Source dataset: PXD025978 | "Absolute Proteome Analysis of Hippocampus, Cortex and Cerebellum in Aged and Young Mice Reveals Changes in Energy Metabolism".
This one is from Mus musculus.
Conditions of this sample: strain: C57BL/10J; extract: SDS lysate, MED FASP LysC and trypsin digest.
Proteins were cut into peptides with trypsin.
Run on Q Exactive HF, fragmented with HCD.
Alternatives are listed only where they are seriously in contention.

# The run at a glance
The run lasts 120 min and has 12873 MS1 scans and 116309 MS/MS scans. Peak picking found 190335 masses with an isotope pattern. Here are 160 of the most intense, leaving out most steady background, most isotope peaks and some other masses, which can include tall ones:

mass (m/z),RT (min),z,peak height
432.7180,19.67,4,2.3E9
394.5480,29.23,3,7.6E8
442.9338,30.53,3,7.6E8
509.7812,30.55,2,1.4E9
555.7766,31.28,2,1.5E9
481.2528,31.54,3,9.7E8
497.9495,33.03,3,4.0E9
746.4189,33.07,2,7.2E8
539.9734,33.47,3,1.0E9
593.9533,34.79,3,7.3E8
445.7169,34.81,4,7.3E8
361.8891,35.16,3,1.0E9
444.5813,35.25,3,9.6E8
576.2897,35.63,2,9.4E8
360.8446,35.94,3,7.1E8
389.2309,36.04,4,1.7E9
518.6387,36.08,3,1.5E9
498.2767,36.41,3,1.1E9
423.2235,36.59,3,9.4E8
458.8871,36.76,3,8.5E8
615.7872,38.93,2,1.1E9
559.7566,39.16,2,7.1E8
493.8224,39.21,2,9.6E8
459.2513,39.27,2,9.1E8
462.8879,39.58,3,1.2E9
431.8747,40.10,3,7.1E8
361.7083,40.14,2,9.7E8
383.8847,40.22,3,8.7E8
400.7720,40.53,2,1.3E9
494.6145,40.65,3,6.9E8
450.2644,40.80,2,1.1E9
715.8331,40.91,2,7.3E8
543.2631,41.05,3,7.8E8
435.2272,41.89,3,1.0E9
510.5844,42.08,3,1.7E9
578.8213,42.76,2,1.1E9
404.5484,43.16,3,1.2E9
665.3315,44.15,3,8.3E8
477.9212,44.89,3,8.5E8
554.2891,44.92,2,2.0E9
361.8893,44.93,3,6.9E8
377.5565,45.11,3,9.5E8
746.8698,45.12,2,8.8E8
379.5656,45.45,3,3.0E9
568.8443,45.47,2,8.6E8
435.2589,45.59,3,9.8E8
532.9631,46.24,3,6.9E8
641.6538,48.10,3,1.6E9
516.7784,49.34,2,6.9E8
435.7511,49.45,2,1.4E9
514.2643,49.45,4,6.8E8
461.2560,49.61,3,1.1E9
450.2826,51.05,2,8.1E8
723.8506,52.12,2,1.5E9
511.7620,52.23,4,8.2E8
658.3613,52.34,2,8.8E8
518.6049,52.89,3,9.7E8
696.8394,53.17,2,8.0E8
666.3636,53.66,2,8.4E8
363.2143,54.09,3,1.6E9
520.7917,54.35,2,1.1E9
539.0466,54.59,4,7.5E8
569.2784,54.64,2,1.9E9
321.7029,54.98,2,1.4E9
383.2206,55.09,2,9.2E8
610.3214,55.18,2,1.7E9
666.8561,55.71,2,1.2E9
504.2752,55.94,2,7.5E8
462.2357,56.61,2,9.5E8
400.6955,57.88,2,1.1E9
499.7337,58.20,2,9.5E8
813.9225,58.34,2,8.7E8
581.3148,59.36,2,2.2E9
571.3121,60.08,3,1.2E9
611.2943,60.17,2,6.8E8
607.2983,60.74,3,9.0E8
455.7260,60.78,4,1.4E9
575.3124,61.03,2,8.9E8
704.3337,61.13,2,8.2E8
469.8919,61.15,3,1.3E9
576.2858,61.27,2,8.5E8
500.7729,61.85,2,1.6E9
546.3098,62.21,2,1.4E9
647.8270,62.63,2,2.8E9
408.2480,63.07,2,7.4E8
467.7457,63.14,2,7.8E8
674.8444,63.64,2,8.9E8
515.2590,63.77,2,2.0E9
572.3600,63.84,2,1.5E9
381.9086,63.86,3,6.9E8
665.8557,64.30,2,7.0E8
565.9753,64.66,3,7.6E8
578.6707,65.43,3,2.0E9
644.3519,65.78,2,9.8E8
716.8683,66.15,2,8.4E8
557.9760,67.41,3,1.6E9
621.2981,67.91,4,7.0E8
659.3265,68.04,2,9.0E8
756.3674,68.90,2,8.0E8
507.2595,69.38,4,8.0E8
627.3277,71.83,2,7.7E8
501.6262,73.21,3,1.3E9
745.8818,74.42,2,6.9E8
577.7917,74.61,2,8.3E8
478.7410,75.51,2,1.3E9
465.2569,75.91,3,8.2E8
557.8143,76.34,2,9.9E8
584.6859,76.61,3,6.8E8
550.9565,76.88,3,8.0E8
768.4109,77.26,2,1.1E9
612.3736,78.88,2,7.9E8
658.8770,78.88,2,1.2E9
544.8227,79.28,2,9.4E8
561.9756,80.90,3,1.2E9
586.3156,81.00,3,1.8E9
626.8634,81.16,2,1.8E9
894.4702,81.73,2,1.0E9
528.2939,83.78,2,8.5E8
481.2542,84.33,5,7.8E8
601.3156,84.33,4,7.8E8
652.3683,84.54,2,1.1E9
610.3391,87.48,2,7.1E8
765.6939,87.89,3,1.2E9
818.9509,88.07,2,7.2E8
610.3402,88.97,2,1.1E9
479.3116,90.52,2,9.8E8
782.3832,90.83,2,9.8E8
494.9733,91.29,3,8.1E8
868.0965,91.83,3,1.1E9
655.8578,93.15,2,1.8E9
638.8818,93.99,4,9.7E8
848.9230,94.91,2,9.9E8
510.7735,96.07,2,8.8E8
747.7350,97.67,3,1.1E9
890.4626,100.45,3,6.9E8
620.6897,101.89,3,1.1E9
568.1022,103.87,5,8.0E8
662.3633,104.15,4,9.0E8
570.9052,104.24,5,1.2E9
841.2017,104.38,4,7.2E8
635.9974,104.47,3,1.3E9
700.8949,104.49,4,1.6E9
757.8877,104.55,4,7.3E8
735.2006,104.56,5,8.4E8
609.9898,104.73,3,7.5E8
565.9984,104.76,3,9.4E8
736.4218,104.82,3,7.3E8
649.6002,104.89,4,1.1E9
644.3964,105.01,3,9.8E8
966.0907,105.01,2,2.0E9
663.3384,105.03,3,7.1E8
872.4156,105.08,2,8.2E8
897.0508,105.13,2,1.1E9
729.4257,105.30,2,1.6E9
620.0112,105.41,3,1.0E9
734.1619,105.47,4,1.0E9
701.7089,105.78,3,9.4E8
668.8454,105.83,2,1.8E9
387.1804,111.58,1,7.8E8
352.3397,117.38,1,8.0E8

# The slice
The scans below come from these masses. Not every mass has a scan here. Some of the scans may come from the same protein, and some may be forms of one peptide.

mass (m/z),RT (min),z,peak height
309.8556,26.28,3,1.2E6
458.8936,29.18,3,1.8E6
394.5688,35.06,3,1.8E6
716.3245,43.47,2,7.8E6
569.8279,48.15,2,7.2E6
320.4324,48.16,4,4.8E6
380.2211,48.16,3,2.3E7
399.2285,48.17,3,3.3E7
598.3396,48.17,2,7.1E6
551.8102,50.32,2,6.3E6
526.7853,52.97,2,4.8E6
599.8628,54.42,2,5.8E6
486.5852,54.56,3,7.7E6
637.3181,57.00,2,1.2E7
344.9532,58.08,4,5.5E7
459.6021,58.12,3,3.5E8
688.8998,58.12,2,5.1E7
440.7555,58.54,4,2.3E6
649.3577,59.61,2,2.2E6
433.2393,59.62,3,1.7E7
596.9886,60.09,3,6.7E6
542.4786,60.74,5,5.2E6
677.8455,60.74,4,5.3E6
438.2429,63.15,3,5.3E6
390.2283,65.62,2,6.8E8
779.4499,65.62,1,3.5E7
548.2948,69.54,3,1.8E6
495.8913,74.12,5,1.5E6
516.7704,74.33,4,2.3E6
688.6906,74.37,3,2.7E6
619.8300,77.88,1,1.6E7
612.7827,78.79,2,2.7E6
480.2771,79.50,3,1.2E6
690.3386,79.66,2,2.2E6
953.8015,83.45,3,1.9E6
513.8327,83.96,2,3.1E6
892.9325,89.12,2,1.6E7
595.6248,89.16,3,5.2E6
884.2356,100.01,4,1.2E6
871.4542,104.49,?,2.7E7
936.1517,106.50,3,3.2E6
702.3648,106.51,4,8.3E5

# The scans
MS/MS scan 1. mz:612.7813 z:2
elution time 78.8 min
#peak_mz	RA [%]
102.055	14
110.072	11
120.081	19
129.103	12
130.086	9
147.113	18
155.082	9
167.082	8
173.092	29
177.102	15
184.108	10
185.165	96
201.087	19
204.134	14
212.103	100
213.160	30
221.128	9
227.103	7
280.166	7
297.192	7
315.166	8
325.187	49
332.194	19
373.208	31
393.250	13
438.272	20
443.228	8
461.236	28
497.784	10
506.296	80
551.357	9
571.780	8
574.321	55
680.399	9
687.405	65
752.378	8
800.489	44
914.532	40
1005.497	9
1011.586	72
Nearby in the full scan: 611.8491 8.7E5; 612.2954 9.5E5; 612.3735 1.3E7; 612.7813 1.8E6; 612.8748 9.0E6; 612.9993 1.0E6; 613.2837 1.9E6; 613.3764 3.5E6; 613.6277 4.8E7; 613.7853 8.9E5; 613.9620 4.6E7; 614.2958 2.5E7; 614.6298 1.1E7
Peak identities: 147.113 -> y1 +K, 129.103 -> y1-18, 130.086 -> y1-17, 177.102 -> a2, 102.055 -> immonium E, 120.081 -> immonium F
Leading candidate: GFNDGLEELCK (confidence 0.60)
From: Exocyst complex component 7 (Exoc7, O35250), if the peptide is right
Probable co-eluting peptide: IVPNILLEQGK, 2+, precursor 612.37. Ions: 204.134 -> y2, 213.160 -> b2, 332.194 -> y3, 461.236 -> y4, 574.321 -> y5, 687.405 -> y6, 800.489 -> y7, 914.532 -> y8, 1011.586 -> y9

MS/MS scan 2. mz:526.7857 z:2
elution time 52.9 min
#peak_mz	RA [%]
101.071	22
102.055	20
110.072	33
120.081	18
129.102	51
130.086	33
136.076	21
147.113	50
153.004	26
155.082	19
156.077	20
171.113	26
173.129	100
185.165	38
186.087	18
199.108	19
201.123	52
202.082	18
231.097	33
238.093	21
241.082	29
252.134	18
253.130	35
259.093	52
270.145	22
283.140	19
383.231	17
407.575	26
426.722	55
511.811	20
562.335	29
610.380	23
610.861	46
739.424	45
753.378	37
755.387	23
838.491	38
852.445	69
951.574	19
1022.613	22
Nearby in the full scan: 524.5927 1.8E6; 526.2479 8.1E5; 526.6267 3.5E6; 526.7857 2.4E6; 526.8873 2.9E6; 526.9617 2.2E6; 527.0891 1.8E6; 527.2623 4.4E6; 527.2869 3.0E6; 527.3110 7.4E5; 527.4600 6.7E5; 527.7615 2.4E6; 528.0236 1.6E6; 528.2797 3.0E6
Peak identities: 147.113 -> y1 +K, 753.378 -> y7, 852.445 -> y8 +V, 426.722 -> y8^2+, 201.123 -> b2 +TV, 129.102 -> y1-18, 130.086 -> y1-17, 173.129 -> a2, 136.076 -> immonium Y
Leading candidate: TVVGLSDAYK (confidence 0.65)
From: Coiled-coil domain-containing protein 93 (Ccdc93, Q7TQK5), if the peptide is right

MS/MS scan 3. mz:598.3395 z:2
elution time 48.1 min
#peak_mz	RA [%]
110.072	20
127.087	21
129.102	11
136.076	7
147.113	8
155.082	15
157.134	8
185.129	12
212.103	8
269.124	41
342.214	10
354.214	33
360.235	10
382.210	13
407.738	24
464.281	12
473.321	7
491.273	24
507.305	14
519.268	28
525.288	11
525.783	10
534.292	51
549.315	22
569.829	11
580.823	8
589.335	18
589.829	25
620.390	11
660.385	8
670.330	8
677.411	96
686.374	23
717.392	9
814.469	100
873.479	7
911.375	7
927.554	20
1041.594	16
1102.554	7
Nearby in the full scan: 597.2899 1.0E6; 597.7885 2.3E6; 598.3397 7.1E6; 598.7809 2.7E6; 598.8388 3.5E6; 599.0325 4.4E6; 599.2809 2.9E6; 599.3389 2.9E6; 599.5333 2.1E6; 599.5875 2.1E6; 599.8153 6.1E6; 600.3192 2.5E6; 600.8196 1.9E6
Peak identities: 147.113 -> y1 +K, 360.235 -> y3 +GR, 507.305 -> y4 +F, 620.390 -> y5 +L, 677.411 -> y6 +G, 814.469 -> y7 +H, 407.738 -> y7^2+, 927.554 -> y8 +L, 464.281 -> y8^2+, 1041.594 -> y9 +N, 569.829 -> y10^2+ +P, 155.082 -> b2 +GP, 269.124 -> b3 +N, 382.210 -> b4 +L, 519.268 -> b5 +H, 525.288 -> b10^2+, 129.102 -> y1-18, 660.385 -> y6-17, 127.087 -> a2, 354.214 -> a4, 491.273 -> a5, 589.335 -> precursor-18^2+, 589.829 -> precursor-17^2+, 212.103 -> internal PN, 110.072 -> immonium H
Leading candidate: GPNLHGLFGRK (confidence 0.99)
From: Cytochrome c, somatic (Cycs, P62897)

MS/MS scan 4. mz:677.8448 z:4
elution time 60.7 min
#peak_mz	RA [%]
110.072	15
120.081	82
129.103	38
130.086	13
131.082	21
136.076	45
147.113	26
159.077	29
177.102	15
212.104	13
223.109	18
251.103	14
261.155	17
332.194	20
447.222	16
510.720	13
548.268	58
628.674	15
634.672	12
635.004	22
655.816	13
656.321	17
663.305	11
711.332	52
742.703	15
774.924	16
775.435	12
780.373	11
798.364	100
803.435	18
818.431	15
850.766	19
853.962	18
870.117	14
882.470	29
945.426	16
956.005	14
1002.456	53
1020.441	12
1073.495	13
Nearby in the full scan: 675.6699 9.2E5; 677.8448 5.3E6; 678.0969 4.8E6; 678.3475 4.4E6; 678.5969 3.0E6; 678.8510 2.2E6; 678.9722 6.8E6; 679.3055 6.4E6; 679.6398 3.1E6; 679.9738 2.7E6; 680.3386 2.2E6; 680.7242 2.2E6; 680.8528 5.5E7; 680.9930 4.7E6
Peak identities: 147.113 -> y1 +K, 261.155 -> y2 +N, 131.082 -> y2^2+, 332.194 -> y3 +A, 447.222 -> y4 +D, 548.268 -> y5 +T, 711.332 -> y6 +Y, 798.364 -> y7 +S, 945.426 -> y8 +F, 1002.456 -> y9 +G, 1073.495 -> y10 +A, 742.703 -> y21^3+, 850.766 -> y24^3+ +PNL, 159.077 -> b2 +TG, 853.962 -> b17^2+, 882.470 -> b18^2+ +G, 956.005 -> b19^2+ +F, 129.103 -> y1-18, 130.086 -> y1-17, 212.104 -> internal PN, 223.109 -> internal SY-28, 251.103 -> internal SY, 110.072 -> immonium H, 120.081 -> immonium F, 136.076 -> immonium Y
Leading candidate: TGPNLHGLFGRKTGQAAGFSYTDANK (confidence 0.90)
From: Cytochrome c, somatic (Cycs, P62897)

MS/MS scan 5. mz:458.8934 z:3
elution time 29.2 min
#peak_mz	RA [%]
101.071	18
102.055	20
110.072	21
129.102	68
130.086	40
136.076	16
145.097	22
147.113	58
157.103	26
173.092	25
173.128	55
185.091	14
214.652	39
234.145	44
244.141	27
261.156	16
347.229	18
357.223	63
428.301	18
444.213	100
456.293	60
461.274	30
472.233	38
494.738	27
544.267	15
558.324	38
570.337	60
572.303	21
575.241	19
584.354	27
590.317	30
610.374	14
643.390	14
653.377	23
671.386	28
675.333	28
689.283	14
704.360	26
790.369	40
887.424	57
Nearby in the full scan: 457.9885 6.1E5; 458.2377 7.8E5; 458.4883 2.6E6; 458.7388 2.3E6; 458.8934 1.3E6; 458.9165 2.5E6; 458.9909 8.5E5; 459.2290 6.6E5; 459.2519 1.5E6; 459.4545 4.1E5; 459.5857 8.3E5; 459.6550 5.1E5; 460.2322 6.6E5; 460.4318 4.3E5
Peak identities: 147.113 -> y1 +K, 261.156 -> y2 +N, 461.274 -> y4 +SI, 558.324 -> y5 +P, 244.141 -> b2 +RS, 472.233 -> b4 +PM, 575.241 -> b5 +C, 689.283 -> b6 +N, 129.102 -> y1-18, 130.086 -> y1-17, 101.071 -> immonium Q
Leading candidate: RSPMCNQPSINK (confidence 0.99)
From: 3',5'-cyclic-AMP phosphodiesterase 4D (Pde4d, Q01063)
Probable co-eluting peptide: SRLVNTNENLSK, 3+, precursor 458.92. Ions: 234.145 -> y2, 347.229 -> y3, 357.223 -> b3, 456.293 -> b4, 570.337 -> b5, 590.317 -> y5, 671.386 -> b6, 704.360 -> y6

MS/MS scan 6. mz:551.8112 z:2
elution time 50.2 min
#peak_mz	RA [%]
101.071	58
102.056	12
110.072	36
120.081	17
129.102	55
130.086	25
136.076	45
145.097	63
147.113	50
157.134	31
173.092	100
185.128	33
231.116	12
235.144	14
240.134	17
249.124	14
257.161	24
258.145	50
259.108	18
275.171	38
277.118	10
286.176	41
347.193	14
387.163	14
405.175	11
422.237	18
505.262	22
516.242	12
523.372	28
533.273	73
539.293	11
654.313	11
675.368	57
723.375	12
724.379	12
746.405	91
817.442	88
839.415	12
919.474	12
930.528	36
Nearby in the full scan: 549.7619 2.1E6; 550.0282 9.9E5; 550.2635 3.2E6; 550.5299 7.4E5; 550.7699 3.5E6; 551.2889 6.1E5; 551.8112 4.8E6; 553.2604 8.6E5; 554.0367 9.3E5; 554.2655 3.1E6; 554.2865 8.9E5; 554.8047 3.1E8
Peak identities: 147.113 -> y1 +K, 347.193 -> y3 +AE, 505.262 -> y5 +SA, 675.368 -> y7 +GL, 746.405 -> y8 +A, 817.442 -> y9 +A, 930.528 -> y10 +L, 173.092 -> b2 +TA, 286.176 -> b3 +L, 129.102 -> y1-18, 130.086 -> y1-17, 258.145 -> y2-18, 145.097 -> a2, 157.134 -> internal AL-28, 185.128 -> internal AL, 102.056 -> immonium E
Leading candidate: TALAAGLSAAEK (confidence 0.99)
From: Coiled-coil domain-containing protein 93 (Ccdc93, Q7TQK5)

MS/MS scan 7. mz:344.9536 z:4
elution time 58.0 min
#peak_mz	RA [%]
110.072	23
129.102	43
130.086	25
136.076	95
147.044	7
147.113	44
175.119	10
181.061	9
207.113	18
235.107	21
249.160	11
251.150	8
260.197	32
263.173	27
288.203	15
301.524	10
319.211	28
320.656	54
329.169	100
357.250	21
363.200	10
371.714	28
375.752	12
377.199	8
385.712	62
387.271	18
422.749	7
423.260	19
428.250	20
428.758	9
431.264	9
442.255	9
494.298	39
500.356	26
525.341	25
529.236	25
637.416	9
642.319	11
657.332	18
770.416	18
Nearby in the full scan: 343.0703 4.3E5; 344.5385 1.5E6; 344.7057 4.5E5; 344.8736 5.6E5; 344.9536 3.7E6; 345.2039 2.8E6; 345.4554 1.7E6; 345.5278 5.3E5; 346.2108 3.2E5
Peak identities: 147.113 -> y1 +K, 260.197 -> y2 +L, 423.260 -> y3 +Y, 494.298 -> y4 +A, 657.332 -> b6, 329.169 -> b6^2+, 770.416 -> b7 +L, 385.712 -> b7^2+, 442.255 -> b8^2+ +I, 129.102 -> y1-18, 130.086 -> y1-17, 320.656 -> b6-17^2+, 377.199 -> b7-17^2+, 207.113 -> internal AY-28, 235.107 -> internal AY, 136.076 -> immonium Y
Leading candidate: KGERADLIAYLK (confidence 0.99)
From: Cytochrome c, somatic (Cycs, P62897)

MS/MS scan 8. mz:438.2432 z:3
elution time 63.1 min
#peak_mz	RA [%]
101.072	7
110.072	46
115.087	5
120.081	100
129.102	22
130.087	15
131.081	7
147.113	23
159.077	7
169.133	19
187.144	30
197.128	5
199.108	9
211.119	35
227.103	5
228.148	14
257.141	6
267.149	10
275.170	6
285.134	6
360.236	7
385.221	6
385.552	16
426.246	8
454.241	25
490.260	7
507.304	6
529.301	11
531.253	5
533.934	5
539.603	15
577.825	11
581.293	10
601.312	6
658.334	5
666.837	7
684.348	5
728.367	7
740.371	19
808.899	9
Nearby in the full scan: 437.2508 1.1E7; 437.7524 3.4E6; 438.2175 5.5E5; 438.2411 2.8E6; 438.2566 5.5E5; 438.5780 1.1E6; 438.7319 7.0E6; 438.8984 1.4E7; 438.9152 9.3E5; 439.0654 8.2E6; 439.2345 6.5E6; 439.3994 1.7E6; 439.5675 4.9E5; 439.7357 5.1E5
Peak identities: 147.113 -> y1 +K, 360.236 -> y3 +GR, 507.304 -> y4 +F, 529.301 -> y9^2+, 577.825 -> y10^2+ +P, 385.552 -> y10^3+, 159.077 -> b2 +TG, 129.102 -> y1-18, 130.087 -> y1-17, 131.081 -> a2, 110.072 -> immonium H, 120.081 -> immonium F
Leading candidate: TGPNLH[+15.9949]GLFGRK (confidence 0.35)
From: Cytochrome c, somatic (Cycs, P62897), if the peptide is right

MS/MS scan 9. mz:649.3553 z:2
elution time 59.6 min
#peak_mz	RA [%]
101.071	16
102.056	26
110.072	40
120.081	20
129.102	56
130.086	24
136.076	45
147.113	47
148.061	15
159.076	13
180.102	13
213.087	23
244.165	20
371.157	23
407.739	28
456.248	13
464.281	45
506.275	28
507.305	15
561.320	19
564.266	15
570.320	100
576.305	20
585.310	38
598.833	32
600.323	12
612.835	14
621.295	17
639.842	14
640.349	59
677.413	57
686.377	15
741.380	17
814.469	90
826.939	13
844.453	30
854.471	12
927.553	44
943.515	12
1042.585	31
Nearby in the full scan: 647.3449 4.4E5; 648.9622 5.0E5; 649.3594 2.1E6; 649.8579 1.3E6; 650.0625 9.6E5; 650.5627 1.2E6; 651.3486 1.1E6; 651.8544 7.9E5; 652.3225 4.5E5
Compared with scan 3, this peptide measures about 102.03 Da heavier. The peaks in common include scan 3's y1, y4, y6, y7, y7^2+, y8 and y8^2+. Moved by the same mass, divided by the ion's charge: that scan's b3 to 371.157 (b4 here), b5 to 621.295 (b6 here), b10^2+ to 576.305 (b11^2+ here).
Peak identities: 147.113 -> y1 +K, 507.305 -> y4 +FGR, 677.413 -> y6 +GL, 814.469 -> y7 +H, 407.739 -> y7^2+, 927.553 -> y8 +L, 464.281 -> y8^2+, 1042.585 -> y9 +N[+0.9840], 570.320 -> y10^2+ +P, 598.833 -> y11^2+ +G, 159.076 -> b2 +TG, 371.157 -> b4 +PN[+0.9840], 621.295 -> b6 +LH, 576.305 -> b11^2+, 129.102 -> y1-18, 130.086 -> y1-17, 640.349 -> precursor-18^2+, 213.087 -> internal PN[+0.9840], 110.072 -> immonium H, 120.081 -> immonium F
Leading candidate: TGPN[+0.9840]LHGLFGRK (confidence 0.99)
From: Cytochrome c, somatic (Cycs, P62897)

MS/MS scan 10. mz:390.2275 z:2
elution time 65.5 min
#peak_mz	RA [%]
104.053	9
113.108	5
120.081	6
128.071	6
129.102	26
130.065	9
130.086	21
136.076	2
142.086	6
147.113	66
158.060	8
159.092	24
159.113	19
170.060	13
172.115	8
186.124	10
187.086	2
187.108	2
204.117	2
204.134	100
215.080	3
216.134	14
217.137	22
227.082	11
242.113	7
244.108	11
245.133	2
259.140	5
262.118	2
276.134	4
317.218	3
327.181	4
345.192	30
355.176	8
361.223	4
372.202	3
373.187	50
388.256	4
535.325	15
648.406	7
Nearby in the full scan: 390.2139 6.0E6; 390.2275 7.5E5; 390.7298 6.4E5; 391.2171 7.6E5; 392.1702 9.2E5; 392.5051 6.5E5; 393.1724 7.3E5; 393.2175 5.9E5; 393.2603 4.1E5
Peak identities: 147.113 -> y1 +K, 317.218 -> y3 +GI, 388.256 -> y4 +A, 535.325 -> y5 +F, 648.406 -> y6 +I, 245.133 -> b2 +MI, 129.102 -> y1-18, 130.086 -> y1-17, 217.137 -> a2, 276.134 -> internal FAG, 104.053 -> immonium M, 120.081 -> immonium F
Leading candidate: MIFAGIK (confidence 0.95)
From: Cytochrome c, somatic (Cycs, P62897) (or a close relative)

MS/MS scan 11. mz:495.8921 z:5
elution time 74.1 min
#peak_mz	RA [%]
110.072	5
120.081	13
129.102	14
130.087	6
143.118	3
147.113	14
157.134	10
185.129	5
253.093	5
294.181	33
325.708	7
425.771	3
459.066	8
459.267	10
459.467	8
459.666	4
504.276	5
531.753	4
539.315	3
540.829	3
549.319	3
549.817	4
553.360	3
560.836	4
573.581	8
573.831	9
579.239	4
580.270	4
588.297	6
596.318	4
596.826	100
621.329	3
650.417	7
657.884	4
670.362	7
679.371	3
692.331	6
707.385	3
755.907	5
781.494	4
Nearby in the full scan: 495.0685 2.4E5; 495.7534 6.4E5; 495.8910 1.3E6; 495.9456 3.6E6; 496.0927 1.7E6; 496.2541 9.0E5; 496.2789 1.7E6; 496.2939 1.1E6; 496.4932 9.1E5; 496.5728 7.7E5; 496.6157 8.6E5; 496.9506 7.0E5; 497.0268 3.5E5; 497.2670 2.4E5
Peak identities: 147.113 -> y1 +K, 553.360 -> y4 +HLR, 650.417 -> y5 +P, 325.708 -> y5^2+, 425.771 -> y7^2+ +SL, 707.385 -> y12^2+, 755.907 -> y13^2+ +P, 504.276 -> y13^3+, 459.066 -> y20^5+, 185.129 -> b2 +LA, 129.102 -> y1-18, 130.087 -> y1-17, 157.134 -> a2, 110.072 -> immonium H, 459.267 -> y20^5+ M+1, 459.467 -> y20^5+ M+2, 459.666 -> y20^5+ M+3
Leading candidate: LAPLTRVLTPPHDVDSLPHLRK (confidence 0.90)
From: Calmodulin-regulated spectrin-associated protein 3 (Camsap3, Q80VC9)

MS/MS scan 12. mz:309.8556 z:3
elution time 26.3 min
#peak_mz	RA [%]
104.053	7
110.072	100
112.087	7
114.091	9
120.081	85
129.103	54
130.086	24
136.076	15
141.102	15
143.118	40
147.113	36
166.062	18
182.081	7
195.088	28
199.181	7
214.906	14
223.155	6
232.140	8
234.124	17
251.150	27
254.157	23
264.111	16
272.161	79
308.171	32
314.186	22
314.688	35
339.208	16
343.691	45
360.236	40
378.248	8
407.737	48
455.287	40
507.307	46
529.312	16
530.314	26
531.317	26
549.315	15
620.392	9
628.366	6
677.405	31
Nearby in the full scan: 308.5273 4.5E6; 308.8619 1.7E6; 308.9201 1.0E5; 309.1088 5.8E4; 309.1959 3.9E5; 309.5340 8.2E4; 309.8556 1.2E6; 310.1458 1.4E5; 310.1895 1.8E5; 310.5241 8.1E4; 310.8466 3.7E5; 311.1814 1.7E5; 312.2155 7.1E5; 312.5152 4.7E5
Relative to scan 3, this peptide measures about 268.12 Da lighter. Shared peaks include that scan's y1, y3, y4, y5, y6 and y7^2+. Shifted by that mass: that scan's b5 to 251.150 (b2 here).
Peak identities: 147.113 -> y1 +K, 360.236 -> y3 +GR, 507.307 -> y4 +F, 254.157 -> y4^2+, 620.392 -> y5 +L, 677.405 -> y6 +G, 339.208 -> y6^2+, 407.737 -> y7^2+ +H, 272.161 -> y7^3+, 251.150 -> b2 +LH, 308.171 -> b3 +G, 129.103 -> y1-18, 130.086 -> y1-17, 223.155 -> a2, 195.088 -> internal HG, 110.072 -> immonium H, 112.087 -> immonium R-17, 120.081 -> immonium F
Leading candidate: LHGLFGRK (confidence 0.99)
From: Cytochrome c, somatic (Cycs, P62897)

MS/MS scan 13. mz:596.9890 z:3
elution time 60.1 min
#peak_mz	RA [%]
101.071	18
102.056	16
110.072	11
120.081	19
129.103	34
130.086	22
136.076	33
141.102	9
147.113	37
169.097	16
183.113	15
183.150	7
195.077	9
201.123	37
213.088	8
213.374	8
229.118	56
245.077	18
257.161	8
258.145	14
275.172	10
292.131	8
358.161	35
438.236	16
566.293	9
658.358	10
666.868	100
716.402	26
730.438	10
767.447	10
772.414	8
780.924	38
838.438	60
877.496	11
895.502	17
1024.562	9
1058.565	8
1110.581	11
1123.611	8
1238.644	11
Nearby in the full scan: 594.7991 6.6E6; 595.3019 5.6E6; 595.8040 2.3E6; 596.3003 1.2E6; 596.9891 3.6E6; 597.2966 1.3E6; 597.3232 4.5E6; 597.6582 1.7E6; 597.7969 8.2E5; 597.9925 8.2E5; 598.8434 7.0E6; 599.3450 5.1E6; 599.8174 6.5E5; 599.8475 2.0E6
Peak identities: 147.113 -> y1 +K, 275.172 -> y2 +Q, 438.236 -> y3 +Y, 566.293 -> y4 +Q, 666.868 -> y11^2+, 716.402 -> y12^2+ +V, 780.924 -> y13^2+ +E, 838.438 -> y14^2+ +D, 229.118 -> b2 +ID, 358.161 -> b3 +E, 1110.581 -> b10, 129.103 -> y1-18, 130.086 -> y1-17, 257.161 -> y2-18, 258.145 -> y2-17, 658.358 -> y11-17^2+, 772.414 -> y13-17^2+, 201.123 -> a2, 245.077 -> internal DE, 292.131 -> internal QY, 101.071 -> immonium Q, 102.056 -> immonium E, 136.076 -> immonium Y
Leading candidate: IDEVPSRAELIQYQK (confidence 0.99)
From: Coiled-coil domain-containing protein 93 (Ccdc93, Q7TQK5)

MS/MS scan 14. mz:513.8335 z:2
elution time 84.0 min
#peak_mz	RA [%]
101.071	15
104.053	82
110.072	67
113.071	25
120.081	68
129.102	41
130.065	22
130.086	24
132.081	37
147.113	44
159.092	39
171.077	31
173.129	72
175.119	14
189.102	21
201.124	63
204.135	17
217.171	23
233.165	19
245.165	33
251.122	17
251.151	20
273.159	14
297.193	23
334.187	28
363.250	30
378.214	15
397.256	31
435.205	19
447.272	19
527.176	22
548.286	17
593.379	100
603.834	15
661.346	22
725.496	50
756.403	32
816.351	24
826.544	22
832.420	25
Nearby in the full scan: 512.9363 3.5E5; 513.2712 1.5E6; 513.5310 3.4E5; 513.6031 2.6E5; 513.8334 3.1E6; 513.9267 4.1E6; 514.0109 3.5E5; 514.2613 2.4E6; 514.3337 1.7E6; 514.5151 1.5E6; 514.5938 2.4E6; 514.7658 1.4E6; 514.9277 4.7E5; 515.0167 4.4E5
Peak identities: 147.113 -> y1 +K, 725.496 -> y7, 363.250 -> y7^2+, 826.544 -> y8 +T, 201.124 -> b2 +SL, 129.102 -> y1-18, 130.086 -> y1-17, 173.129 -> a2
Leading candidate: SLTPLILAAK (confidence 0.40); SLTPLIIAAK (confidence 0.20)
From: Serine/threonine-protein kinase PAK 2 (Pak2, Q8CIN4) (or a close relative), if the peptide is right

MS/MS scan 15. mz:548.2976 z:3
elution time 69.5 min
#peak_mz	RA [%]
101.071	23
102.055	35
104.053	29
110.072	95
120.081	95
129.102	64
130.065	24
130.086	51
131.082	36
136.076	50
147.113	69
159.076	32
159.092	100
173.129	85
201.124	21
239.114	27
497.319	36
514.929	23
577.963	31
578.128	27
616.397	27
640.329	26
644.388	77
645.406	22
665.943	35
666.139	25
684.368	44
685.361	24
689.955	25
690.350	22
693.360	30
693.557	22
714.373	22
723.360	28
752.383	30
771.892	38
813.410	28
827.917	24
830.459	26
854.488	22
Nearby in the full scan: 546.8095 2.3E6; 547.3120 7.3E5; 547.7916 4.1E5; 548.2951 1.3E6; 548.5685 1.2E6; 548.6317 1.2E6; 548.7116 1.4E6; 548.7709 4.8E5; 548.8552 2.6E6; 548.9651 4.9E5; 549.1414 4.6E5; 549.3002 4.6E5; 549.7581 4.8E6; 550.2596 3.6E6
Peak identities: 147.113 -> y1 +K, 684.368 -> y6, 813.410 -> y7 +E, 497.319 -> b5, 644.388 -> b6 +F, 129.102 -> y1-18, 130.086 -> y1-17, 616.397 -> a6, 102.055 -> immonium E, 110.072 -> immonium H, 120.081 -> immonium F, 159.092 -> immonium W
Leading candidate: RALVGFWESAEHLK (confidence 0.90)
From: Sorting nexin-25 (Snx25, Q3ZT31)

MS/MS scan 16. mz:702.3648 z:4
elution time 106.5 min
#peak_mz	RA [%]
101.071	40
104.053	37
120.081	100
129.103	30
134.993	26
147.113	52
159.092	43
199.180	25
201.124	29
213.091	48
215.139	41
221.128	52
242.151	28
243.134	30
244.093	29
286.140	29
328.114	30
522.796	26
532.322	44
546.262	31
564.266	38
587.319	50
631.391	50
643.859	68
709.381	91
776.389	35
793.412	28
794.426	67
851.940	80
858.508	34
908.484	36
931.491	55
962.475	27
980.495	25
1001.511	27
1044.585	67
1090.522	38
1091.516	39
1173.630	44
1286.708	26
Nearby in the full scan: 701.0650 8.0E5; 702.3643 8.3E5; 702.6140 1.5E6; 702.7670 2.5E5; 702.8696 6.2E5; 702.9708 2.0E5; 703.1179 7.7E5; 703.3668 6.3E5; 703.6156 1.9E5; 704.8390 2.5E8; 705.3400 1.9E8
Peak identities: 147.113 -> y1 +K, 532.322 -> y5, 631.391 -> y6 +V, 858.508 -> y8 +NI, 1044.585 -> y10 +GE, 522.796 -> y10^2+, 1173.630 -> y11 +E, 587.319 -> y11^2+, 1286.708 -> y12 +L, 643.859 -> y12^2+, 709.381 -> y13^2+ +M, 794.426 -> y15^2+ +GL, 851.940 -> y16^2+ +D, 908.484 -> y17^2+ +L, 1001.511 -> y19^2+ +DA, 564.266 -> b5, 129.103 -> y1-18, 546.262 -> b5-18, 221.128 -> a2, 201.124 -> internal SL, 215.139 -> internal LE-28, 242.151 -> internal IQ, 243.134 -> internal LE, 244.093 -> internal QD, 286.140 -> internal LDG, 101.071 -> immonium Q, 104.053 -> immonium M, 120.081 -> immonium F
Leading candidate: TFDSLIQDALDGLMLEGENIVSAARK (confidence 0.99)
From: Exocyst complex component 7 (Exoc7, O35250)

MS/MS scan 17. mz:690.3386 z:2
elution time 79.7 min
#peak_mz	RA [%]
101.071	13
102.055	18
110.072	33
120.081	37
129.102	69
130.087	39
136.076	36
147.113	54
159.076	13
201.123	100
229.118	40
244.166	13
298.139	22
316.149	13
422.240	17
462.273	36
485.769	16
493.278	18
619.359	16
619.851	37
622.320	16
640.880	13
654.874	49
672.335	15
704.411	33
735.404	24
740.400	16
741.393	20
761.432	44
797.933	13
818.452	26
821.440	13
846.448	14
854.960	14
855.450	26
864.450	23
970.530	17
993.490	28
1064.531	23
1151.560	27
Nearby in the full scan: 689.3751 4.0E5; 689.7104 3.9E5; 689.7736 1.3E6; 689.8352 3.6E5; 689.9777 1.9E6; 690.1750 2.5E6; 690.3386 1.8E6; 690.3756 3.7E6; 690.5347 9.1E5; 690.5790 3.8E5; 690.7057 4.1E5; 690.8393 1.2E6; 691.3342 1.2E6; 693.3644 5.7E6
Peak identities: 147.113 -> y1 +K, 422.240 -> y3 +FQ, 493.278 -> y4 +A, 622.320 -> y5 +E, 735.404 -> y6 +L, 864.450 -> y7 +E, 993.490 -> y8 +E, 1064.531 -> y9 +A, 1151.560 -> y10 +S, 229.118 -> b2 +DL, 316.149 -> b3 +S, 129.102 -> y1-18, 130.087 -> y1-17, 298.139 -> b3-18, 201.123 -> a2, 159.076 -> internal SA, 101.071 -> immonium Q, 102.055 -> immonium E, 120.081 -> immonium F
Leading candidate: DLSAEELEAFQK (confidence 0.99)
From: Large ribosomal subunit protein uL11m (Mrpl11, Q9CQF0)

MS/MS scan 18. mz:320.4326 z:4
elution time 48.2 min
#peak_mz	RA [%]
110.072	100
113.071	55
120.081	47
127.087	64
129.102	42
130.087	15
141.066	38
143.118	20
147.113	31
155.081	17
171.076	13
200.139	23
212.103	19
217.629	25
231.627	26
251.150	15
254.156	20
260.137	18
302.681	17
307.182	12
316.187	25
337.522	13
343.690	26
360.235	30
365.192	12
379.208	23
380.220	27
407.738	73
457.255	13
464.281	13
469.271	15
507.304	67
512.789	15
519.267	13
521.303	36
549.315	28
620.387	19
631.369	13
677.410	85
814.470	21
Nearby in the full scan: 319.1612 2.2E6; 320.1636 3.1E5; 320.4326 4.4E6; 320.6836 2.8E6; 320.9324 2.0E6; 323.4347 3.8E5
Compared with scan 9, this peptide measures about 18.99 Da lighter. Recurring here: that scan's y1, y4, y6, y7, y7^2+ and y8^2+.
Peak identities: 147.113 -> y1 +K, 360.235 -> y3 +GR, 507.304 -> y4 +F, 254.156 -> y4^2+, 620.387 -> y5 +L, 677.410 -> y6 +G, 814.470 -> y7 +H, 407.738 -> y7^2+, 464.281 -> y8^2+ +L, 521.303 -> y9^2+ +N, 380.220 -> y10^3+ +P, 141.066 -> b2 +T[-18.0106]G, 129.102 -> y1-18, 130.087 -> y1-17, 512.789 -> y9-17^2+, 113.071 -> a2, 127.087 -> internal GP-28, 155.081 -> internal GP, 212.103 -> internal PN, 251.150 -> internal LH, 365.192 -> internal NLH, 519.267 -> internal PNLHG, 110.072 -> immonium H, 120.081 -> immonium F
Leading candidate: T[-18.0106]GPNLHGLFGRK (confidence 0.85)
From: Cytochrome c, somatic (Cycs, P62897)

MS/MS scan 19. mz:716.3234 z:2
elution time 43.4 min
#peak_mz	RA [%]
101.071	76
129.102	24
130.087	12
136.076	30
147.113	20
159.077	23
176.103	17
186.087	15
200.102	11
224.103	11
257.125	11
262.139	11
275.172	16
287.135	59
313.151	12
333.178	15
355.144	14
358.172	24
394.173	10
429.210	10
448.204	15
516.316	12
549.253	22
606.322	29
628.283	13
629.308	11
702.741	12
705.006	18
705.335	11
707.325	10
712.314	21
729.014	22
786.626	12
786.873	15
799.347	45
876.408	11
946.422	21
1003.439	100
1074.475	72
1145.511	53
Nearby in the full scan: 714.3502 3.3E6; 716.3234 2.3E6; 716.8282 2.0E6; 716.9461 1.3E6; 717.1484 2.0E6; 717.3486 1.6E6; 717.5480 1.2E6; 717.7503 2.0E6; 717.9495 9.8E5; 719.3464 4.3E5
Peak identities: 147.113 -> y1 +K, 262.139 -> y2 +N[+0.9840], 333.178 -> y3 +A, 448.204 -> y4 +D, 549.253 -> y5 +T, 712.314 -> y6 +Y, 799.347 -> y7 +S, 946.422 -> y8 +F, 1003.439 -> y9 +G, 1074.475 -> y10 +A, 1145.511 -> y11 +A, 159.077 -> b2 +TG, 287.135 -> b3 +Q, 358.172 -> b4 +A, 429.210 -> b5 +A, 129.102 -> y1-18, 130.087 -> y1-17, 628.283 -> y12-18^2+, 707.325 -> precursor-18^2+, 186.087 -> internal GQ, 200.102 -> internal QA, 257.125 -> internal GQA, 101.071 -> immonium Q, 136.076 -> immonium Y
Leading candidate: TGQAAGFSYTDAN[+0.9840]K (confidence 0.99)
From: Cytochrome c, somatic (Cycs, P62897)

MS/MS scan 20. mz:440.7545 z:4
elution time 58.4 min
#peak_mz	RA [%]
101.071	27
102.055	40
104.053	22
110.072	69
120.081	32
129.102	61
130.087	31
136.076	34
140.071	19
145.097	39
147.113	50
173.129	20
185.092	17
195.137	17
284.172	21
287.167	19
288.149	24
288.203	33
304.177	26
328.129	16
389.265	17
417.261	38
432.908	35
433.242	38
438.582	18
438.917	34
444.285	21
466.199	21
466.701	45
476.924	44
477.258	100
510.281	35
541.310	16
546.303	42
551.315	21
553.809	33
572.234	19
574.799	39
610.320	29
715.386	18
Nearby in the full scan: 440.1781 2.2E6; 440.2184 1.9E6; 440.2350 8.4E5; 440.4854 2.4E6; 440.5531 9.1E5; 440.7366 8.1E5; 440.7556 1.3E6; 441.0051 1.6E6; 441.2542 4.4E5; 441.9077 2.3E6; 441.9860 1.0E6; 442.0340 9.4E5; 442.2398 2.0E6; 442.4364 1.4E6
Peak identities: 147.113 -> y1 +K, 284.172 -> y2 +H, 541.310 -> y5 +SAV, 551.315 -> y9^2+, 304.177 -> b2 +RF, 417.261 -> b3 +I, 546.303 -> b4 +E, 553.809 -> b8^2+, 129.102 -> y1-18, 130.087 -> y1-17, 389.265 -> a3, 101.071 -> immonium Q, 102.055 -> immonium E, 110.072 -> immonium H, 120.081 -> immonium F, 136.076 -> immonium Y
Leading candidate: RFIELYRQISAVHK (confidence 0.99)
From: Coiled-coil domain-containing protein 93 (Ccdc93, Q7TQK5)

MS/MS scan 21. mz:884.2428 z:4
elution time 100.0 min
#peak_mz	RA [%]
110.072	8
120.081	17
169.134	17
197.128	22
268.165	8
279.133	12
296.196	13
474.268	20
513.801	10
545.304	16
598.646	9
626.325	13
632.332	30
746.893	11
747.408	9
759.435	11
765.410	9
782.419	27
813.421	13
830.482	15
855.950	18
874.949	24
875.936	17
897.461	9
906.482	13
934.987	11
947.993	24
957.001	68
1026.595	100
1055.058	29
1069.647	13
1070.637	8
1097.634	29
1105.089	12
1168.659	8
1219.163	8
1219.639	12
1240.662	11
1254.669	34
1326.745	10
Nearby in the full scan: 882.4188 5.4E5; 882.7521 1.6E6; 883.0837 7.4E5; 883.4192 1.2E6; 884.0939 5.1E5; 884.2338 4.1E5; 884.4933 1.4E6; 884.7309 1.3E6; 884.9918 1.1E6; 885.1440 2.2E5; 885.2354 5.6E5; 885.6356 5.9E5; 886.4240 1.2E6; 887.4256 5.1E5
Peak identities: 474.268 -> y4, 545.304 -> y5 +A, 759.435 -> y7 +TL, 830.482 -> y8 +A, 1026.595 -> y10 +PV, 513.801 -> y10^2+, 1097.634 -> y11 +A, 1168.659 -> y12 +A, 1326.745 -> y14 +AS, 279.133 -> b5^2+, 746.893 -> b14^2+, 782.419 -> b15^2+ +A, 855.950 -> b16^2+ +F, 906.482 -> b17^2+ +T, 957.001 -> b18^2+ +T, 1055.058 -> b20^2+ +PV, 1219.163 -> b24^2+, 1254.669 -> b25^2+ +A, 897.461 -> b17-18^2+, 947.993 -> b18-18^2+, 169.134 -> internal PV-28, 197.128 -> internal PV, 268.165 -> internal PGL, 296.196 -> internal PVV, 120.081 -> immonium F
Leading candidate: REEAARLAQEAPGLAFTTPVVASAAPVATLAPTTR (confidence 0.90)
From: Calmodulin-regulated spectrin-associated protein 3 (Camsap3, Q80VC9)

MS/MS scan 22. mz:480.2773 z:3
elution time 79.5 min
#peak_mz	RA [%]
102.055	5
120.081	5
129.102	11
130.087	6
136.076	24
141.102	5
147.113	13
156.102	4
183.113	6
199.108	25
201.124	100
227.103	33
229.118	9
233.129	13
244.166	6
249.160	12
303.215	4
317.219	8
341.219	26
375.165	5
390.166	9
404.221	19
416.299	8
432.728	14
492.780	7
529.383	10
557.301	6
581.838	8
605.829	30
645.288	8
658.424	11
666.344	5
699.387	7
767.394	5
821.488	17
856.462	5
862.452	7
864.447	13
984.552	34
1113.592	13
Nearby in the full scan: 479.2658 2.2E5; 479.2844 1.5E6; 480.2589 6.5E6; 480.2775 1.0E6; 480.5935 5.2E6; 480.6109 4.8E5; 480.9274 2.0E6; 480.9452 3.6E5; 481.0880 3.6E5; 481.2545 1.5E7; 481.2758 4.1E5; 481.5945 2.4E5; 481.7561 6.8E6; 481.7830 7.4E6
Peak identities: 147.113 -> y1 +K, 317.219 -> y3 +GI, 581.838 -> y11^2+, 129.102 -> y1-18, 130.087 -> y1-17, 249.160 -> a2, 120.081 -> immonium F, 136.076 -> immonium Y
Leading candidate: YIPGTKMIFAGIK (confidence 0.90)
From: Cytochrome c, somatic (Cycs, P62897) (or a close relative)

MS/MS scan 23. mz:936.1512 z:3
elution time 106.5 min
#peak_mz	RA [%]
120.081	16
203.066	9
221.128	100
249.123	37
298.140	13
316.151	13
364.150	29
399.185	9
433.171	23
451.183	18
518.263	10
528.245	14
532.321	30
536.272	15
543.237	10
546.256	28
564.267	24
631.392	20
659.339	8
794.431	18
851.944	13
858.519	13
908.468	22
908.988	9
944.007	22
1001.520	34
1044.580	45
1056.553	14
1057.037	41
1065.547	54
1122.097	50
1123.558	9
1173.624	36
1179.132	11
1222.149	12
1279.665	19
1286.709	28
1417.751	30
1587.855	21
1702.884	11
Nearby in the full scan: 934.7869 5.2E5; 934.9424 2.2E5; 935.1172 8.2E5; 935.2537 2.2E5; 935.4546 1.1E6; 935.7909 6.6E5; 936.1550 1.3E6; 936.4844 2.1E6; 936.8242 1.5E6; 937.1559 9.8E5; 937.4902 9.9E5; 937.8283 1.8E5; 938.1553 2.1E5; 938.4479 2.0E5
The same neutral mass as scan 16, in a different charge state and at about the same time. The peaks in common include scan 16's y6, y8, y10, y11, y12, y15^2+, y16^2+ and y19^2+.
Peak identities: 532.321 -> y5, 631.392 -> y6 +V, 858.519 -> y8 +NI, 1044.580 -> y10 +GE, 1173.624 -> y11 +E, 1286.709 -> y12 +L, 1417.751 -> y13 +M, 1587.855 -> y15 +GL, 794.431 -> y15^2+, 1702.884 -> y16 +D, 851.944 -> y16^2+, 944.007 -> y18^2+ +AL, 1001.520 -> y19^2+ +D, 1065.547 -> y20^2+ +Q, 1122.097 -> y21^2+ +I, 1222.149 -> y23^2+ +SL, 1279.665 -> y24^2+ +D, 249.123 -> b2 +TF, 364.150 -> b3 +D, 451.183 -> b4 +S, 564.267 -> b5 +L, 1057.037 -> y20-17^2+, 433.171 -> b4-18, 546.256 -> b5-18, 659.339 -> b6-18, 221.128 -> a2, 536.272 -> a5, 203.066 -> internal DS, 298.140 -> internal DSL-18, 316.151 -> internal DSL, 120.081 -> immonium F
Leading candidate: TFDSLIQDALDGLMLEGENIVSAARK (confidence 0.99)
From: Exocyst complex component 7 (Exoc7, O35250)

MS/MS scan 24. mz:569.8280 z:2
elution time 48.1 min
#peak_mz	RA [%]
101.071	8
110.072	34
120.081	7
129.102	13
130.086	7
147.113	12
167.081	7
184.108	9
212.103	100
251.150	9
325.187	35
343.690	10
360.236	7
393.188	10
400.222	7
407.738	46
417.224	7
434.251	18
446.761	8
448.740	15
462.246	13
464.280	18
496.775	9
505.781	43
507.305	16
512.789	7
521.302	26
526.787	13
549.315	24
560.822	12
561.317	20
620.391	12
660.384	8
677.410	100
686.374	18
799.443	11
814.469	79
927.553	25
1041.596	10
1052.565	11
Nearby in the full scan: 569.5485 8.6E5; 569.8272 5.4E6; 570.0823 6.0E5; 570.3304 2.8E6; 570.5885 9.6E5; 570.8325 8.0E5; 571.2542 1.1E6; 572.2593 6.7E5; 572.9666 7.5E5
Relative to scan 3, the neutral mass is about 57.02 Da lighter. The two peak together, so the shorter may have broken off the longer in the ion source. The peaks in common include that scan's y4, y5, y6, y7, y7^2+, y8, y8^2+ and y9. Moved by the same mass, divided by the ion's charge: that scan's b3 to 212.103 (b2 here), b4 to 325.187 (b3 here), b5 to 462.246 (b4 here), b10^2+ to 496.775 (b9^2+ here).
Peak identities: 147.113 -> y1 +K, 360.236 -> y3 +GR, 507.305 -> y4 +F, 620.391 -> y5 +L, 677.410 -> y6 +G, 814.469 -> y7 +H, 407.738 -> y7^2+, 927.553 -> y8 +L, 464.280 -> y8^2+, 1041.596 -> y9 +N, 521.302 -> y9^2+, 212.103 -> b2 +PN, 325.187 -> b3 +L, 462.246 -> b4 +H, 496.775 -> b9^2+, 129.102 -> y1-18, 130.086 -> y1-17, 660.384 -> y6-17, 512.789 -> y9-17^2+, 184.108 -> a2, 434.251 -> a4, 560.822 -> precursor-18^2+, 561.317 -> precursor-17^2+, 251.150 -> internal LH, 110.072 -> immonium H, 120.081 -> immonium F
Leading candidate: PNLHGLFGRK (confidence 0.99)
From: Cytochrome c, somatic (Cycs, P62897)

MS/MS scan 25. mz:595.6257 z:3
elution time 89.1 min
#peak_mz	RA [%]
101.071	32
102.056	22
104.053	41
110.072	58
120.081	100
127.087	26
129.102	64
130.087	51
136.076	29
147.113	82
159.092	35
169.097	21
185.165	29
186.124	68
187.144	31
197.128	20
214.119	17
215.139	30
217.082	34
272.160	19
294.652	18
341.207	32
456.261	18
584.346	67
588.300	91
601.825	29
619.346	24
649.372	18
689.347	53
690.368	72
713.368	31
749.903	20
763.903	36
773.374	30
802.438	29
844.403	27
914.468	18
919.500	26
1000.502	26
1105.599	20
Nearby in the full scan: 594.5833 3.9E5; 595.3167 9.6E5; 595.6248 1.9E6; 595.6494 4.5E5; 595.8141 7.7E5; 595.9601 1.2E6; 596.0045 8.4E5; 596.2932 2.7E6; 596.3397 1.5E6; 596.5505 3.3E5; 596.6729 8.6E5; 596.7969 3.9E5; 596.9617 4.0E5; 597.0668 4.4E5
Peak identities: 147.113 -> y1 +K, 588.300 -> y5, 294.652 -> y5^2+, 689.347 -> y6 +T, 802.438 -> y7 +I, 215.139 -> b2 +LT, 129.102 -> y1-18, 130.087 -> y1-17, 197.128 -> b2-18, 187.144 -> a2, 101.071 -> immonium Q, 102.056 -> immonium E, 120.081 -> immonium F
Leading candidate: LTDFGFCAQITPEQSK (confidence 0.90)
From: Serine/threonine-protein kinase PAK 2 (Pak2, Q8CIN4) (or a close relative)

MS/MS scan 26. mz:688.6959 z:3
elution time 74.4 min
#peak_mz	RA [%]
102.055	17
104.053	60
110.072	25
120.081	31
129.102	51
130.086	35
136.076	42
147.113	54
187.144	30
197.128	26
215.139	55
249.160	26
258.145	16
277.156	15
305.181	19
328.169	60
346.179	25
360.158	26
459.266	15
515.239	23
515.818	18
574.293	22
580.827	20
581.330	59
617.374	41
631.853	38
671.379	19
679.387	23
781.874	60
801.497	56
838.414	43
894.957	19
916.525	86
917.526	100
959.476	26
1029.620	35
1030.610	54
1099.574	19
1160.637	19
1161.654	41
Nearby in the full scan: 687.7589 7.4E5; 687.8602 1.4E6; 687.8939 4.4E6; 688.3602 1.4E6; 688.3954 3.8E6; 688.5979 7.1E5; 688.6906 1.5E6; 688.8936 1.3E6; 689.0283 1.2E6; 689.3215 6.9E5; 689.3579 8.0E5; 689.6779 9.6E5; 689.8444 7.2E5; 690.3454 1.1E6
Peak identities: 147.113 -> y1 +K, 781.874 -> b12^2+, 838.414 -> b13^2+ +L, 894.957 -> b14^2+ +L, 959.476 -> b15^2+ +E, 129.102 -> y1-18, 130.086 -> y1-17, 258.145 -> y2-18, 102.055 -> immonium E, 104.053 -> immonium M, 136.076 -> immonium Y
Leading candidate: MRRDQLNDQYLELLEK (confidence 0.90)
From: Coiled-coil domain-containing protein 93 (Ccdc93, Q7TQK5)
Probable co-eluting peptide: LTMLDIASNRIK, 2+, precursor 687.89. Ions: 215.139 -> b2, 346.179 -> b3, 459.266 -> b4, 574.293 -> b5, 617.374 -> y5, 801.497 -> y7, 916.525 -> y8, 1160.637 -> y10

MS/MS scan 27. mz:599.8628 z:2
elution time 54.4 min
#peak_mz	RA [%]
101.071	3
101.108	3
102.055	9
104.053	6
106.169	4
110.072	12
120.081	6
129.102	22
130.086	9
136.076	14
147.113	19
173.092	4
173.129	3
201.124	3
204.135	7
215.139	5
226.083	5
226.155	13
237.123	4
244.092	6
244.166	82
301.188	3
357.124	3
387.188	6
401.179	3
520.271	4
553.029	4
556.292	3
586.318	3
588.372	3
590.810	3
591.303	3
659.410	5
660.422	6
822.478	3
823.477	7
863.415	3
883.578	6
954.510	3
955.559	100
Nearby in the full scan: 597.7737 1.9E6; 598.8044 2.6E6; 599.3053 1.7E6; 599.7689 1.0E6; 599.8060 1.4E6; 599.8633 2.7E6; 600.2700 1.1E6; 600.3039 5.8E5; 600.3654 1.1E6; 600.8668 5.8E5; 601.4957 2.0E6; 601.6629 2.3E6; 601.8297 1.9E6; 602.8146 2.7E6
Peak identities: 147.113 -> y1 +K, 244.166 -> y2 +P, 955.559 -> b9, 129.102 -> y1-18, 130.086 -> y1-17, 226.155 -> y2-18, 173.129 -> internal SI-28, 201.124 -> internal SI, 215.139 -> internal TI, 101.108 -> immonium K
Leading candidate: LRTIVSIGDPK (confidence 0.60)
From: Serine/threonine-protein kinase PAK 2 (Pak2, Q8CIN4), if the peptide is right

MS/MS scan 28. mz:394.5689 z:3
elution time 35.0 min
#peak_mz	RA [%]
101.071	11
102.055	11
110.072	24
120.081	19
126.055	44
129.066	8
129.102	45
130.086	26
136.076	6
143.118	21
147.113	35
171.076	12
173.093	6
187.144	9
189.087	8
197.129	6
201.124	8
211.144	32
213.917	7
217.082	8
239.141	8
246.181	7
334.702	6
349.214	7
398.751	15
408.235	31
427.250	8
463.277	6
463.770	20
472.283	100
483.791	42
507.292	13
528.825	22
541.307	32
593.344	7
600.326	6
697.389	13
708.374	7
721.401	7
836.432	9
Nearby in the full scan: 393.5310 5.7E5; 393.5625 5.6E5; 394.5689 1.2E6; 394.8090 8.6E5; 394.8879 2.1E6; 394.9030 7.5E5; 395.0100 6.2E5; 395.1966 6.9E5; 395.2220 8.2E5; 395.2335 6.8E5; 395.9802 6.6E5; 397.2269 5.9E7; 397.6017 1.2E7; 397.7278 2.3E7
Peak identities: 147.113 -> y1 +K, 246.181 -> y2 +V, 721.401 -> b6, 836.432 -> b7 +D, 129.102 -> y1-18, 130.086 -> y1-17, 101.071 -> a1, 110.072 -> immonium H
Leading candidate: QRLSHVDVVK selected as M+1 (confidence 0.70)
From: Sorting nexin-25 (Snx25, Q3ZT31), if the peptide is right

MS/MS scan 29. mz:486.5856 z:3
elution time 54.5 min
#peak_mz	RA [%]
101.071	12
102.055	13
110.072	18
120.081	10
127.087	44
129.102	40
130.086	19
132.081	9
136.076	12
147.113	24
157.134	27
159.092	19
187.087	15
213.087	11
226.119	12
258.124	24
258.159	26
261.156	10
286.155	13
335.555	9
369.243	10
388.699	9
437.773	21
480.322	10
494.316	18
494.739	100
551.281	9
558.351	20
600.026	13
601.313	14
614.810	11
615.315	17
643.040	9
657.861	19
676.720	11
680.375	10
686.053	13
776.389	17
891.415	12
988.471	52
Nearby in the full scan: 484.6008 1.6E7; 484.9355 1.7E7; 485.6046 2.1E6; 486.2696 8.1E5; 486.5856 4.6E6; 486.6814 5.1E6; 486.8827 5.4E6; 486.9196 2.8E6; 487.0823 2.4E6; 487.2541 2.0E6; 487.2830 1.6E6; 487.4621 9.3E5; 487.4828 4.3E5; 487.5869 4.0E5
Peak identities: 147.113 -> y1 +K, 776.389 -> y6, 388.699 -> y6^2+, 891.415 -> y7 +D, 988.471 -> y8 +P, 494.739 -> y8^2+, 551.281 -> y9^2+ +I, 286.155 -> b2 +VW, 129.102 -> y1-18, 130.086 -> y1-17, 258.159 -> a2, 101.071 -> immonium Q, 102.055 -> immonium E, 159.092 -> immonium W
Leading candidate: VWAIPDTEQRDK (confidence 0.99)
From: Exocyst complex component 7 (Exoc7, O35250)

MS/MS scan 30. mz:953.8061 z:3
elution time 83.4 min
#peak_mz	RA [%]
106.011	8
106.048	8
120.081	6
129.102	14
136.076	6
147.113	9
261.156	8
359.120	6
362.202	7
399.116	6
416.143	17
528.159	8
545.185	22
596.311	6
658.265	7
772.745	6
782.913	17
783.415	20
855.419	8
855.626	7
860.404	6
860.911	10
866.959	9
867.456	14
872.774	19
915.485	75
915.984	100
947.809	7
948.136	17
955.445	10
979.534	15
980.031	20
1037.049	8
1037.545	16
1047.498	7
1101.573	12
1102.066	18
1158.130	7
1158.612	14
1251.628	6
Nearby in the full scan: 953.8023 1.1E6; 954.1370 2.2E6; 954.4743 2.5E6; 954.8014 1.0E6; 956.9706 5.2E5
Peak identities: 147.113 -> y1 +K, 261.156 -> y3 +GG, 362.202 -> y4 +T, 596.311 -> y6 +FS, 782.913 -> y15^2+, 866.959 -> y17^2+ +PA, 915.485 -> y18^2+ +P, 979.534 -> y19^2+ +K, 1037.049 -> y20^2+ +D, 1101.573 -> y21^2+ +E, 359.120 -> b3 +[+42.0106]-SDN, 416.143 -> b4 +G, 545.185 -> b5 +E, 658.265 -> b6 +L, 129.102 -> y1-18, 399.116 -> b4-17, 528.159 -> b5-17, 120.081 -> immonium F, 783.415 -> y15^2+ M+1, 867.456 -> y17^2+ M+1, 915.984 -> y18^2+ M+1, 980.031 -> y19^2+ M+1, 1037.545 -> y20^2+ M+1, 1102.066 -> y21^2+ M+1
Leading candidate: [+42.0106]-SDNGELEDKPPAPPVRMSSTIFSTGGK (confidence 0.99)
From: Serine/threonine-protein kinase PAK 2 (Pak2, Q8CIN4)

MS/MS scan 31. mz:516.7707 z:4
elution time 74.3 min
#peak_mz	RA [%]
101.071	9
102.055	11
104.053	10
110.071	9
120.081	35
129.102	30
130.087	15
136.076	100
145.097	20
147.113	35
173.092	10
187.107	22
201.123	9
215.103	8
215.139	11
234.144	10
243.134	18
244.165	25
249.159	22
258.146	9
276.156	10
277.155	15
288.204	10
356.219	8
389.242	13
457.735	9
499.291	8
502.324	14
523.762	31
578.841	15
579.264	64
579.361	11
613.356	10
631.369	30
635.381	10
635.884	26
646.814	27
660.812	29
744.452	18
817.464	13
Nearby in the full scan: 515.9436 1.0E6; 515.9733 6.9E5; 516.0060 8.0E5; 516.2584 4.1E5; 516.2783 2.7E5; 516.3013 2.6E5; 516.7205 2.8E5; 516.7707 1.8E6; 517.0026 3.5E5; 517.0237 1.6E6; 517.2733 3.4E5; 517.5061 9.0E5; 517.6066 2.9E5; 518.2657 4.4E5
Peak identities: 147.113 -> y1 +K, 276.156 -> y2 +E, 389.242 -> y3 +L, 502.324 -> y4 +L, 631.369 -> y5 +E, 744.452 -> y6 +L, 457.735 -> b7^2+, 660.812 -> b10^2+ +DQY, 129.102 -> y1-18, 130.087 -> y1-17, 258.146 -> y2-18, 613.356 -> y5-18, 356.219 -> internal LEL, 101.071 -> immonium Q, 102.055 -> immonium E, 104.053 -> immonium M, 136.076 -> immonium Y
Leading candidate: MRRDQLNDQYLELLEK (confidence 0.90)
From: Coiled-coil domain-containing protein 93 (Ccdc93, Q7TQK5)

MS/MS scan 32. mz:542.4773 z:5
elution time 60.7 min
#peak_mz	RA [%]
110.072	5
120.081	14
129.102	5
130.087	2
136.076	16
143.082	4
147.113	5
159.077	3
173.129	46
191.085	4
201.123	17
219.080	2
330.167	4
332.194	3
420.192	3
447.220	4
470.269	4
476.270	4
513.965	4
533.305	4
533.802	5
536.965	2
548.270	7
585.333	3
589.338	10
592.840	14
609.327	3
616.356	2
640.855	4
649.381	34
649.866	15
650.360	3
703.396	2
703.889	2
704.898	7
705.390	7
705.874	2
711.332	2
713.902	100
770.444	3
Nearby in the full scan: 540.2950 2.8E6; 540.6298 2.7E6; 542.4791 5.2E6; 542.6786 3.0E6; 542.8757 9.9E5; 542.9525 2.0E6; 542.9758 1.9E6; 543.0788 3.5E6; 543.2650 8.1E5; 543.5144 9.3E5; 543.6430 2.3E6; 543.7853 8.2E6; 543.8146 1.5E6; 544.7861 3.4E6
Same neutral mass as scan 4, at another charge and at about the same time. Recurring here: scan 4's b2, y1, y3, y4, y5 and y6.
Peak identities: 147.113 -> y1 +K, 332.194 -> y3 +AN, 447.220 -> y4 +D, 548.270 -> y5 +T, 711.332 -> y6 +Y, 159.077 -> b2 +TG, 129.102 -> y1-18, 130.087 -> y1-17, 330.167 -> b7-18^2+, 110.072 -> immonium H, 120.081 -> immonium F, 136.076 -> immonium Y
Leading candidate: TGPNLHGLFGRKTGQAAGFSYTDANK (confidence 0.60)
From: Cytochrome c, somatic (Cycs, P62897), if the peptide is right

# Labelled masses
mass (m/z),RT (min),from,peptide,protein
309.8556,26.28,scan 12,LHGLFGRK,Cycs
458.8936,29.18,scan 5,RSPMCNQPSINK,Pde4d
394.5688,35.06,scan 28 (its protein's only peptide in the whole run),QRLSHVDVVK selected as M+1 (uncertain),"Snx25, if the peptide is right (rests on one peptide)"
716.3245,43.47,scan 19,TGQAAGFSYTDAN[+0.9840]K,Cycs
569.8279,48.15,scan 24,PNLHGLFGRK,Cycs
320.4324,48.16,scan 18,T[-18.0106]GPNLHGLFGRK,Cycs
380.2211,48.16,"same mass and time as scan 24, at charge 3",PNLHGLFGRK,Cycs
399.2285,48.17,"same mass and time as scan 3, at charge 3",GPNLHGLFGRK,Cycs
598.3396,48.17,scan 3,GPNLHGLFGRK,Cycs
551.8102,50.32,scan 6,TALAAGLSAAEK,Ccdc93
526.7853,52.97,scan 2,TVVGLSDAYK (uncertain),"Ccdc93, if the peptide is right"
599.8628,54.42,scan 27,LRTIVSIGDPK (uncertain),"Pak2, if the peptide is right"
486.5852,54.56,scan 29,VWAIPDTEQRDK,Exoc7
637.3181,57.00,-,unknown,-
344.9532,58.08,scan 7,KGERADLIAYLK,Cycs
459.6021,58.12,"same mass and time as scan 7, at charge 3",KGERADLIAYLK,Cycs
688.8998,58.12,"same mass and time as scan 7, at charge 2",KGERADLIAYLK,Cycs
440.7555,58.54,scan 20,RFIELYRQISAVHK,Ccdc93
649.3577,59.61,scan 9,TGPN[+0.9840]LHGLFGRK,Cycs
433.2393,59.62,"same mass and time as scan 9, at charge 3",TGPN[+0.9840]LHGLFGRK,Cycs
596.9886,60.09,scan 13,IDEVPSRAELIQYQK,Ccdc93
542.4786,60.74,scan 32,TGPNLHGLFGRKTGQAAGFSYTDANK (uncertain),"Cycs, if the peptide is right"
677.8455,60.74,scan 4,TGPNLHGLFGRKTGQAAGFSYTDANK,Cycs
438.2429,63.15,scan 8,TGPNLH[+15.9949]GLFGRK (only a guess),"Cycs, if the peptide is right"
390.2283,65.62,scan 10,MIFAGIK,Cycs (or a close relative)
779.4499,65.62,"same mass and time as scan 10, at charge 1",MIFAGIK,Cycs (or a close relative)
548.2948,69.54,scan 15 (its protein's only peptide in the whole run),RALVGFWESAEHLK,Snx25 (rests on one peptide)
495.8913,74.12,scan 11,LAPLTRVLTPPHDVDSLPHLRK,Camsap3
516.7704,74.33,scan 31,MRRDQLNDQYLELLEK,Ccdc93
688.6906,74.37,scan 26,MRRDQLNDQYLELLEK,Ccdc93
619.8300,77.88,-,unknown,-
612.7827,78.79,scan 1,GFNDGLEELCK (uncertain),"Exoc7, if the peptide is right"
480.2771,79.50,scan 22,YIPGTKMIFAGIK,Cycs (or a close relative)
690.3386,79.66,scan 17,DLSAEELEAFQK,Mrpl11
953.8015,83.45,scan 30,[+42.0106]-SDNGELEDKPPAPPVRMSSTIFSTGGK,Pak2
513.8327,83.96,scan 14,SLTPLILAAK (only a guess),"Pak2 (or a close relative), if the peptide is right"
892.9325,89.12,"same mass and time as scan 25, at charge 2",LTDFGFCAQITPEQSK,Pak2 (or a close relative)
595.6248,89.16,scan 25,LTDFGFCAQITPEQSK,Pak2 (or a close relative)
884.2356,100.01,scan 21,REEAARLAQEAPGLAFTTPVVASAAPVATLAPTTR,Camsap3
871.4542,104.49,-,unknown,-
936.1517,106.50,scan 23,TFDSLIQDALDGLMLEGENIVSAARK,Exoc7
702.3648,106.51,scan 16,TFDSLIQDALDGLMLEGENIVSAARK,Exoc7

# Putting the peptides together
- Scans 3, 4, 7, 9, 10, 12, 18, 19, 22 and 24: 9 peptides of Cytochrome c, somatic (Cycs, P62897). These scans cover residues 29-54, 75-87 and 89-100 of its 105 residues. 2 of the peptides could also come from a close relative. Scans 8 and 32 may belong here too.
- Scans 6, 13, 20, 26 and 31: 4 peptides of Coiled-coil domain-containing protein 93 (Ccdc93, Q7TQK5). These scans cover residues 225-236, 483-511 and 584-599 of its 629 residues. Scan 2 may belong here too.
- Scans 11 and 21: 2 peptides of Calmodulin-regulated spectrin-associated protein 3 (Camsap3, Q80VC9). These scans cover residues 789-810 and 930-964 of its 1252 residues.
- Scans 16, 23 and 29: 2 peptides of Exocyst complex component 7 (Exoc7, O35250). These scans cover residues 343-368 and 634-645 of its 697 residues. Scan 1 may belong here too.
- Scans 25 and 30: 2 peptides of Serine/threonine-protein kinase PAK 2 (Pak2, Q8CIN4). These scans cover residues 2-28 and 384-399 of its 524 residues. 1 of the peptides could also come from a close relative. Scans 14 and 27 may belong here too.